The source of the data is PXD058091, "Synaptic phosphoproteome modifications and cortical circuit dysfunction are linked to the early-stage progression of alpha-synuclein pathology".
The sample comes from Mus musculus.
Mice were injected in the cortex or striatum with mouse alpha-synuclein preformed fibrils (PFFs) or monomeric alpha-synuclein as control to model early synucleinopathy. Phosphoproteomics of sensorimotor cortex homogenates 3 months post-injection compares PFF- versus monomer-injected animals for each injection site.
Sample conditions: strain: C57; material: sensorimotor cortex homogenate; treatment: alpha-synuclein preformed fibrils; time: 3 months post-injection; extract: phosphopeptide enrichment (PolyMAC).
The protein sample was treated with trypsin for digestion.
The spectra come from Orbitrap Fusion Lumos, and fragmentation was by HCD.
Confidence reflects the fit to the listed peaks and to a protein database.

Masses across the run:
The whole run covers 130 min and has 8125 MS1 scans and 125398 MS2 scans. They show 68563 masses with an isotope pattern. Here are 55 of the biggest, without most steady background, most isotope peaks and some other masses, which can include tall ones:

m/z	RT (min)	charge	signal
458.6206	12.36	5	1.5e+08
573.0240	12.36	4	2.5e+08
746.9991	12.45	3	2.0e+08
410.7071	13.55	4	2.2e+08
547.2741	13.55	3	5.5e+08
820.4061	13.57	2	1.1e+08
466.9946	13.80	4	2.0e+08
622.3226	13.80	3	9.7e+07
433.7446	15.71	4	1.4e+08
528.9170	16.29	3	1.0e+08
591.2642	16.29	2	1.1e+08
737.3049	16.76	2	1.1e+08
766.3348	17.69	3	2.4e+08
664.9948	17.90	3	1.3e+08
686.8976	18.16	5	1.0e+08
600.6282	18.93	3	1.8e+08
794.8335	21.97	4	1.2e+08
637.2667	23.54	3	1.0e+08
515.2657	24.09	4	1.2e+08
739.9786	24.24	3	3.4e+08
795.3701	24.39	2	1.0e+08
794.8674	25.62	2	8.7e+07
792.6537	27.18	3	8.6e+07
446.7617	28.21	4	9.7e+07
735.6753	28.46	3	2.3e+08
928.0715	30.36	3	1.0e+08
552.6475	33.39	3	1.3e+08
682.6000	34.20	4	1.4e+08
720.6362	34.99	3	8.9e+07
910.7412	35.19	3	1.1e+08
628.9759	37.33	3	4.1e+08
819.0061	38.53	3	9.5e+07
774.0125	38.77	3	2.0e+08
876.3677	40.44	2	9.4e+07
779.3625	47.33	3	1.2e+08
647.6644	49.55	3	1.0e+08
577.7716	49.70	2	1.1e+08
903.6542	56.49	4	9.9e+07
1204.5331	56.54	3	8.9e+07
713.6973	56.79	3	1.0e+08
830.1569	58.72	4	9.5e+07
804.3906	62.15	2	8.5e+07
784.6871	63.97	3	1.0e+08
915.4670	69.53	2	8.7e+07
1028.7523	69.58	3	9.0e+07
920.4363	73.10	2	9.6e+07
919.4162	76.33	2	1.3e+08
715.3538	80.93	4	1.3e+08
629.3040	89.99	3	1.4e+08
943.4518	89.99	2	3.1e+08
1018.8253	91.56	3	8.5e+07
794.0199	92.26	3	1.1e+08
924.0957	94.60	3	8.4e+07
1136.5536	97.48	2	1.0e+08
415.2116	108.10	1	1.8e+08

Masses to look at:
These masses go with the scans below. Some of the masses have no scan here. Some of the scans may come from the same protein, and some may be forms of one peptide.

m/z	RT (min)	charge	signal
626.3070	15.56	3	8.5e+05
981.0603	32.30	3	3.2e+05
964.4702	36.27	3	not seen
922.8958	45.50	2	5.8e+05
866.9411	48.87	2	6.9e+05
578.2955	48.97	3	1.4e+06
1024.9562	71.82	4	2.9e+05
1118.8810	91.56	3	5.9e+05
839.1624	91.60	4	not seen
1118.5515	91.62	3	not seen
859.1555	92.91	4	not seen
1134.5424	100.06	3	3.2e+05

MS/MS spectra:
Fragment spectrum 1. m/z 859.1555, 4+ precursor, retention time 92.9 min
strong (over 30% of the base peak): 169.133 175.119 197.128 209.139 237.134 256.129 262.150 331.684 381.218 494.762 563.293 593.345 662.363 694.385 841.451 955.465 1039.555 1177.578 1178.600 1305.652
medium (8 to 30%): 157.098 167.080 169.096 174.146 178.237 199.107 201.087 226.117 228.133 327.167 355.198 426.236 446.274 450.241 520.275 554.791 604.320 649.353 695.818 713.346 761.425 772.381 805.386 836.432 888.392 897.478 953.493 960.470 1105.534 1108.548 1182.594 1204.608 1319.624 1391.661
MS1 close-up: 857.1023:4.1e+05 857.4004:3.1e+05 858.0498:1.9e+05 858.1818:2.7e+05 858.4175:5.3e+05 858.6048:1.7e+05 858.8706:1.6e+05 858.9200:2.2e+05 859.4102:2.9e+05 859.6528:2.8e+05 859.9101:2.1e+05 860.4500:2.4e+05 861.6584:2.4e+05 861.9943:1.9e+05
Likeliest peptide: HVPASAVVS[Phospho]SAMNSAPVLGTSPSS[Phospho]PTFTFALSR - tentative, 40% / HVPASAVVSS[Phospho]AMNSAPVLGTSPSS[Phospho]PTFTFALSR - tentative, 40% / something else - doubtful, 20%
Annotation (best match): 169.096: internal PA | 169.133: internal VP-CO | 175.119: y1 | 197.128: internal VP | 199.107: internal PT | 209.139: a2 | 237.134: b2 | 256.129: internal PAS | 262.150: y2 | 327.167: internal PASA | 331.684: b7++ | 355.198: internal VPAS | 381.218: b8++ | 426.236: internal PASAV | 446.274: y4 | 494.762: b11-H3PO4++ | 520.275: y9++ | 554.791: y10-H3PO4++ | 563.293: b6 | 593.345: y5 | 662.363: b7 | 694.385: y6 | 695.818: y12++ | 761.425: b8 | 841.451: y7 | 1039.555: y9 | 1105.534: b23-H2O++ | 1204.608: y24-H3PO4++ | 1391.661: b15-H3PO4

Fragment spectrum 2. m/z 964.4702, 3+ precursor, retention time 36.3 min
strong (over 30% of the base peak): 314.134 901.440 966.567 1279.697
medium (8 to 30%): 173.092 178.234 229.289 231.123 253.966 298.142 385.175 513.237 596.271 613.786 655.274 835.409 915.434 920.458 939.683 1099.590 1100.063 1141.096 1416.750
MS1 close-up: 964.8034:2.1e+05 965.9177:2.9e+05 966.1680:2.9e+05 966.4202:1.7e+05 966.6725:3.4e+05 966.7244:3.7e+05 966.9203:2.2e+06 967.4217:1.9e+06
Likeliest peptide: SPEAQT[Phospho]PVQEEAKHPTDIRPPEQVK - fairly confident, 90%
Annotation: 314.134: b3 | 385.175: b4 | 513.237: b5 | 596.271: b6-H3PO4 | 920.458: b9-H3PO4 | 966.567: y8 | 1099.590: y19++ | 1141.096: y20-H3PO4++ | 1279.697: y11 | 1416.750: y12

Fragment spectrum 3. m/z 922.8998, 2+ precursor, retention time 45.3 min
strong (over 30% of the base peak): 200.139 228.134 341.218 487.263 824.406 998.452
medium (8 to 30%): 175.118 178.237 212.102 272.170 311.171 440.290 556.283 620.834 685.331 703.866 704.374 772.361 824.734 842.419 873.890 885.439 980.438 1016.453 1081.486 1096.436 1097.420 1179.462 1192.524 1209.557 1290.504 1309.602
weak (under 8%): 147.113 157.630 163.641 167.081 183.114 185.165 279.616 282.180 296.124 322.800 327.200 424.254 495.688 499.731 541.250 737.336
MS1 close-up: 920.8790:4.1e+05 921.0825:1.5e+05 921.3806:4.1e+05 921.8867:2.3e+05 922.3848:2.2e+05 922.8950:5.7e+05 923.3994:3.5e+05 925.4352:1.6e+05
Likeliest peptide: NILVQT[Phospho]PESES[Phospho]PQSR - confident, 98%
Annotation: 175.118: y1 | 200.139: a2 | 228.134: b2 | 341.218: b3 | 440.290: b4 | 487.263: y4 | 499.731: y9-H3PO4++ | 556.283: y5-H3PO4 | 685.331: y6-H3PO4 | 772.361: y7-H3PO4 | 873.890: precursor-H3PO4++ | 998.452: y9-H3PO4 | 1096.436: y9 | 1179.462: y10-H3PO4

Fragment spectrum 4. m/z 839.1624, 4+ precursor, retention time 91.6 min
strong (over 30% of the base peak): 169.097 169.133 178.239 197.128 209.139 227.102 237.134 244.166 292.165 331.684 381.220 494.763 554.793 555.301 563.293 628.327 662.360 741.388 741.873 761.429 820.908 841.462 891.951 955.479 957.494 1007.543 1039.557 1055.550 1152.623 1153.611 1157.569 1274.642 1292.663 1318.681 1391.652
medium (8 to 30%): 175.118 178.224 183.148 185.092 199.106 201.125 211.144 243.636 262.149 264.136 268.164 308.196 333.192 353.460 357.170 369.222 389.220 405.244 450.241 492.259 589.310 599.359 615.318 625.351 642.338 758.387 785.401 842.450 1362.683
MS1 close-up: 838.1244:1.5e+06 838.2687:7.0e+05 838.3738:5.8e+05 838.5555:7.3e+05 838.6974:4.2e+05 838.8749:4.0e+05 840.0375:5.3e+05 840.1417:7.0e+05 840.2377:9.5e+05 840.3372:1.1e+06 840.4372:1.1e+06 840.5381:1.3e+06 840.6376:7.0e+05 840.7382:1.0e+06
Likeliest peptide: HVPASAVVSSAMNSAPVLGTSPSS[Phospho]PTFTFALSR - tentative, 50% / HVPASAVVSS[Phospho]AMNSAPVLGTSPSSPTFTFALSR - doubtful, 20% / HVPASAVVS[Phospho]SAMNSAPVLGTSPSSPTFTFALSR - doubtful, 15% / something else - doubtful, 15%
Annotation (best match): 175.118: y1 | 209.139: a2 | 237.134: b2 | 262.149: y2 | 268.164: internal VPA | 331.684: b7++ | 381.220: b8++ | 492.259: b5 | 494.763: b11-H2O++ | 554.793: y10-H3PO4++ | 563.293: b6 | 662.360: b7 | 761.429: b8 | 841.462: y7 | 1039.557: y9 | 1157.569: b25-H3PO4++ | 1292.663: y12-H3PO4

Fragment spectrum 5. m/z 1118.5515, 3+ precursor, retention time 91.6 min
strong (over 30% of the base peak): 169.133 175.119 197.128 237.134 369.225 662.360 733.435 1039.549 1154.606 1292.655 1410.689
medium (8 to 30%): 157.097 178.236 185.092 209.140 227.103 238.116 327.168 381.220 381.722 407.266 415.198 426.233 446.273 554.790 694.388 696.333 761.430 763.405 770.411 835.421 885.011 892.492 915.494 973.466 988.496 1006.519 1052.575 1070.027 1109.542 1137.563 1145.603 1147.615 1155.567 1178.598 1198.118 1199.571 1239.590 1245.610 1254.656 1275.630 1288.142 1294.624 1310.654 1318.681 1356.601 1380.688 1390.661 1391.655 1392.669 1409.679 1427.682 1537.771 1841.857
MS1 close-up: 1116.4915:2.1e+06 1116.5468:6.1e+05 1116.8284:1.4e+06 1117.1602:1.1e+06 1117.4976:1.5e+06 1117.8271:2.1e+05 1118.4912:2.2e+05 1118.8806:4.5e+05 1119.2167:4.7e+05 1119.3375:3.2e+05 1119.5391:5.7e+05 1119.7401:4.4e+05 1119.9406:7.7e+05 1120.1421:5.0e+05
Likeliest peptide: HVPASAVVSSAMNSAPVLGTSPSS[Phospho]PTFTFALSR - leaning, 65% / HVPASAVVSSAMNSAPVLGTS[Phospho]PSSPTFTFALSR - doubtful, 10% / HVPASAVVSSAMNSAPVLGTSPS[Phospho]SPTFTFALSR - doubtful, 10% / something else - doubtful, 15%
Annotation (best match): 175.119: y1 | 209.140: a2 | 237.134: b2 | 327.168: internal PASA | 381.220: b8++ | 426.233: internal PASAV | 446.273: y4 | 554.790: y10-H3PO4++ | 662.360: b7 | 694.388: y6 | 696.333: b15-H2O++ | 733.435: a8 | 761.430: b8 | 1006.519: b11 | 1039.549: y9 | 1137.563: b12 | 1292.655: y12-H3PO4 | 1391.655: b15-H2O | 1392.669: b15-NH3 | 1409.679: b15 | 1410.689: b15 iso1 | 1537.771: y15-H3PO4

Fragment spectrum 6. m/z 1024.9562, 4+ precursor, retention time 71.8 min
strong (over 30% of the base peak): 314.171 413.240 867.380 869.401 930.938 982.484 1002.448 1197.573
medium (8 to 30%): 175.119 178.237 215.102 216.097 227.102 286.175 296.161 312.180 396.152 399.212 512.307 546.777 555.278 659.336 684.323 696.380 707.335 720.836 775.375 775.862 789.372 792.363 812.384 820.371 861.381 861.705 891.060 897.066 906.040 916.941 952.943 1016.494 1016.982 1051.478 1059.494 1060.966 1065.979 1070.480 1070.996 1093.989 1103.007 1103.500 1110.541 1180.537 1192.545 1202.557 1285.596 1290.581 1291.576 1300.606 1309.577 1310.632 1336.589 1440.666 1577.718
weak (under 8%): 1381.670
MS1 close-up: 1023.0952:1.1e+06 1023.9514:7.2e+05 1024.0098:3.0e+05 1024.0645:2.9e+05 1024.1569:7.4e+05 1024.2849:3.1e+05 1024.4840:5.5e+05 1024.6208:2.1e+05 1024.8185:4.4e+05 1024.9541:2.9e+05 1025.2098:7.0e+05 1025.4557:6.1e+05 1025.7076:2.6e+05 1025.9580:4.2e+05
Likeliest peptide: SASQDRLEDVTTHHPWPC[Carbamidomethyl]S[Phospho]TSQDALSQLGQEGWHR - tentative, 55% / SASQDRLEDVTTHHPWPC[Carbamidomethyl]STS[Phospho]QDALSQLGQEGWHR - doubtful, 25% / SASQDRLEDVTTHHPWPC[Carbamidomethyl]ST[Phospho]SQDALSQLGQEGWHR - doubtful, 15%
Annotation (best match): 175.119: y1 | 215.102: internal DV | 216.097: internal SQ | 312.180: y2 | 546.777: y9-H2O++ | 555.278: y4 | 684.323: y5 | 720.836: b13++ | 789.372: b14++ | 812.384: y6 | 869.401: y7 | 906.040: b23+++ | 930.938: b16++ | 982.484: y8 | 1002.448: b9 | 1093.989: b19-H3PO4++ | 1110.541: y9 | 1180.537: y10-NH3 | 1197.573: y10 | 1202.557: b11 | 1285.596: b12-H2O | 1309.577: b23-H3PO4++ | 1440.666: b13 | 1577.718: b14

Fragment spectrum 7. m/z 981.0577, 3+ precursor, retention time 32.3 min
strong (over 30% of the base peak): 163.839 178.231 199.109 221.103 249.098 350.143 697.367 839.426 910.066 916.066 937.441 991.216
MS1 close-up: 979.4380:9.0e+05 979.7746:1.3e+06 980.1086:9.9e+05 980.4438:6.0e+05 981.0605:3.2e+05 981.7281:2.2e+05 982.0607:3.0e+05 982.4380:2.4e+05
Likeliest peptide: [Gln->pyro-Glu]-QHTGPEEADRPPSMS[Phospho]S[Phospho]HDAAPSGPPSR - doubtful, 20% / [Gln->pyro-Glu]-QHTGPEEADRPPS[Phospho]MS[Phospho]SHDAAPSGPPSR - doubtful, 15% / [Gln->pyro-Glu]-QHTGPEEADRPPS[Phospho]MSS[Phospho]HDAAPSGPPSR - doubtful, 15% / something else - tentative, 50%
Annotation (best match): 221.103: a2 | 249.098: b2 | 350.143: b3 | 697.367: y7 | 839.426: y9 | 937.441: y10-NH3

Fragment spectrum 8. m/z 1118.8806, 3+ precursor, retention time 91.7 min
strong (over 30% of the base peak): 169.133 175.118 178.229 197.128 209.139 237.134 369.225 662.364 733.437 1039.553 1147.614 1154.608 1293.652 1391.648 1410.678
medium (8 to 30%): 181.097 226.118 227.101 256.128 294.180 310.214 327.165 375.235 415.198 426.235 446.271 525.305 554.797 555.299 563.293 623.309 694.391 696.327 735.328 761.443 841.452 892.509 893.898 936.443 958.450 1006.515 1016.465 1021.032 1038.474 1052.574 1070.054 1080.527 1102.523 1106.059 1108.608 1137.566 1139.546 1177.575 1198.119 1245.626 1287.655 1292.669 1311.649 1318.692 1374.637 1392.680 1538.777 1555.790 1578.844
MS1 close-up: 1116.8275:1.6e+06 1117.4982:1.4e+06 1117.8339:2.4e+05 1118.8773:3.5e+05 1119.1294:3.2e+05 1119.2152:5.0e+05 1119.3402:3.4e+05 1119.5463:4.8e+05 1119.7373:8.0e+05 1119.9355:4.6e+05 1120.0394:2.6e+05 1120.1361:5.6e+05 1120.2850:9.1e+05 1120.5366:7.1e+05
Likeliest peptide: HVPASAVVSSAMNS[Phospho]APVLGTSPSSPTFTFALSR via the M+1 peak - tentative, 45% / HVPASAVVSSAMNSAPVLGTSPSS[Phospho]PTFTFALSR via the M+1 peak - doubtful, 25% / something else - doubtful, 30%
Annotation (best match): 175.118: y1 | 209.139: a2 | 237.134: b2 | 256.128: internal PAS | 310.214: internal PVL | 327.165: internal PASA | 375.235: y3 | 426.235: internal PASAV | 446.271: y4 | 525.305: internal PASAVV | 554.797: y10-H2O++ | 555.299: y10-H2O++ iso1 | 563.293: b6 | 662.364: b7 | 694.391: y6 | 696.327: b15-H3PO4++ | 733.437: a8 | 761.443: b8 | 841.452: y7 | 1006.515: b11 | 1039.553: y9 | 1137.566: b12 | 1292.669: y12-H2O | 1293.652: y12-NH3 | 1391.648: b15-H3PO4 | 1555.790: y15

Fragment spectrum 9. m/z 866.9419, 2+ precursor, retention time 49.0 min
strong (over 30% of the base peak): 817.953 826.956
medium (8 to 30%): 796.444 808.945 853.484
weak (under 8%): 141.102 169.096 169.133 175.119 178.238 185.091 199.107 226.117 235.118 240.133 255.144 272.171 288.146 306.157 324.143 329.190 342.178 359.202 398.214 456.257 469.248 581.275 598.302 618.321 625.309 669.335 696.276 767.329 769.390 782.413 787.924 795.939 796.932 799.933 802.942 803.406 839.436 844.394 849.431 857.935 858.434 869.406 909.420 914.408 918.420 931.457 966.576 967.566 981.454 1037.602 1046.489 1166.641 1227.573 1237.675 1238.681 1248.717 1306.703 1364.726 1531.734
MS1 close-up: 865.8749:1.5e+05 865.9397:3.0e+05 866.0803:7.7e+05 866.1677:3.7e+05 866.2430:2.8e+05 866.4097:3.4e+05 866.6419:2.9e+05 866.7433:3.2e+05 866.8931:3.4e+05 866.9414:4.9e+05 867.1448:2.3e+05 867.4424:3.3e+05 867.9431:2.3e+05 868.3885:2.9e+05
Likeliest peptide: ATRS[Phospho]AEALGPGALVSPR - confident, 98%
Annotation: 175.119: y1 | 185.091: internal SP | 226.117: internal PGA | 255.144: y2-NH3 | 272.171: y2 | 329.190: b3 | 342.178: y3-NH3 | 359.202: y3 | 398.214: b4-H3PO4 | 469.248: b5-H3PO4 | 598.302: b6-H3PO4 | 669.335: b7-H3PO4 | 696.276: b6 | 782.413: b8-H3PO4 | 817.953: precursor-H3PO4++ | 839.436: b9-H3PO4 | 853.484: y9 | 857.935: precursor-H2O++ | 858.434: precursor-NH3++ | 966.576: y10 | 1037.602: y11 | 1166.641: y12 | 1237.675: y13 | 1238.681: y13 iso1 | 1306.703: y14-H3PO4

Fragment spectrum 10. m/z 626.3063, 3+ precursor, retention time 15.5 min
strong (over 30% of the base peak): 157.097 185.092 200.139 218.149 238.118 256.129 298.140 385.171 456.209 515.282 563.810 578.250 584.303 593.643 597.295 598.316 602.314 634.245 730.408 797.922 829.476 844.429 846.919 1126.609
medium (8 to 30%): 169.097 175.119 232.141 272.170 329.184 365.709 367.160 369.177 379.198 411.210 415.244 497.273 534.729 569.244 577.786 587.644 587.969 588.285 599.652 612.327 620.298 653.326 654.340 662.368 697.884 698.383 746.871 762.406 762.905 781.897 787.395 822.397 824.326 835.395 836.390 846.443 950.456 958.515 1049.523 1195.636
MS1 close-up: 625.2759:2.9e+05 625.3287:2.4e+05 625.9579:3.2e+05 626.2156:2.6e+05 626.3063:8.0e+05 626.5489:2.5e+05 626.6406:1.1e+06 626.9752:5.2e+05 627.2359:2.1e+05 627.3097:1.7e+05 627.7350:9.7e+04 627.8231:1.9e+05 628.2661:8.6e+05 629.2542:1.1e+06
Likeliest peptide: SPAEAKS[Phospho]PAEVKSPAEAK - confident, 99%
Annotation: 157.097: a2 | 169.097: internal PA | 185.092: b2 | 200.139: y2-H2O | 218.149: y2 | 238.118: b3-H2O | 256.129: b3 | 298.140: internal PAE | 329.184: y3-H2O | 365.709: y7++ | 367.160: b4-H2O | 369.177: internal PAEA | 385.171: b4 | 411.210: b9-H3PO4++ | 415.244: y8++ | 456.209: b5 | 497.273: y5-H2O | 515.282: y5 | 563.810: y11++ | 584.303: b6 | 593.643: precursor-H3PO4+++ | 597.295: y17+++ | 598.316: y12-H3PO4++ | 602.314: y6 | 620.298: precursor-H2O+++ | 653.326: b7-H3PO4 | 662.368: y13-H3PO4++ | 697.884: y14-H3PO4++ | 698.383: y14-H3PO4++ iso1 | 730.408: y7 | 746.871: y14++ | 762.406: y15-H3PO4++ | 762.905: y15-H3PO4++ iso1 | 797.922: y16-H3PO4++ | 829.476: y8 | 846.443: y17-H3PO4++ | 846.919: y16++ | 950.456: b10-H3PO4 | 958.515: y9 | 1049.523: b11-H3PO4 | 1126.609: y11 | 1195.636: y12-H3PO4

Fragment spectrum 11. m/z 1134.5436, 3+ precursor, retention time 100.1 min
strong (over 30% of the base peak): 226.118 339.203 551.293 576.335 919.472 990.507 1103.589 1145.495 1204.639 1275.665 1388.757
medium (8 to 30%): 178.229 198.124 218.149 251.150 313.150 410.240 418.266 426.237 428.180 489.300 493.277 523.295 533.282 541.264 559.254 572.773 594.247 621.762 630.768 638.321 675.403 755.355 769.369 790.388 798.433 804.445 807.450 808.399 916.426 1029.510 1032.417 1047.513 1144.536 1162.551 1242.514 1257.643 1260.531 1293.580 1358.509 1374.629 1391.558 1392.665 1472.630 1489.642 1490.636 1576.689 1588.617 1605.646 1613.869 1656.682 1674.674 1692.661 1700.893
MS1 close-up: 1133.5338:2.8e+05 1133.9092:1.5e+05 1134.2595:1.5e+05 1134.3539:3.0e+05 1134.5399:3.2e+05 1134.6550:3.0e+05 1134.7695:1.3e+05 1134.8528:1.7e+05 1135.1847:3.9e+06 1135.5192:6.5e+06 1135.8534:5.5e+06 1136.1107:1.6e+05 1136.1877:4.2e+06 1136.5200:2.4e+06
Likeliest peptide: no peptide assigned

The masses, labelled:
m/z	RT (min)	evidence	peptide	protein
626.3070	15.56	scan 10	SPAEAKS[Phospho]PAEVKSPAEAK	Nefh
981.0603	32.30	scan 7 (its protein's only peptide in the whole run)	[Gln->pyro-Glu]-QHTGPEEADRPPSMS[Phospho]S[Phospho]HDAAPSGPPSR (only a guess)	Rgs19, if the peptide is right (rests on one peptide)
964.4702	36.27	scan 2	SPEAQT[Phospho]PVQEEAKHPTDIRPPEQVK	Nefh
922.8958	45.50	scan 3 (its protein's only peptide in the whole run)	NILVQT[Phospho]PESES[Phospho]PQSR	Trim9 (rests on one peptide)
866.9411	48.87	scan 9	ATRS[Phospho]AEALGPGALVSPR	Arhgap23
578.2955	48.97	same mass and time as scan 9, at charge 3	ATRS[Phospho]AEALGPGALVSPR	Arhgap23
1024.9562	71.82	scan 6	SASQDRLEDVTTHHPWPC[Carbamidomethyl]S[Phospho]TSQDALSQLGQEGWHR (site uncertain)	Arhgap23
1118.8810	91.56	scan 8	HVPASAVVSSAMNS[Phospho]APVLGTSPSSPTFTFALSR via the M+1 peak (only a guess)	Arhgap23, if the peptide is right
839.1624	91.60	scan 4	HVPASAVVSSAMNSAPVLGTSPSS[Phospho]PTFTFALSR (site uncertain)	Arhgap23
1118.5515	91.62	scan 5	HVPASAVVSSAMNSAPVLGTSPSS[Phospho]PTFTFALSR (site uncertain)	Arhgap23
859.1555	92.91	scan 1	HVPASAVVS[Phospho]SAMNSAPVLGTSPSS[Phospho]PTFTFALSR (only a guess)	Arhgap23, if the peptide is right
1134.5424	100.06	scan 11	unknown	-

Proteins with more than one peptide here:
- Scans 2 and 10: 2 peptides of Neurofilament heavy polypeptide (Nefh, P19246). These scans cover residues 691-708 and 834-858 of its 1090 residues.
- Scans 4, 5, 6 and 9: 3 peptides of Rho GTPase-activating protein 23 (Arhgap23, Q69ZH9). These scans cover residues 314-348, 358-374 and 559-591 of its 1483 residues. Scans 1 and 8 may belong here too.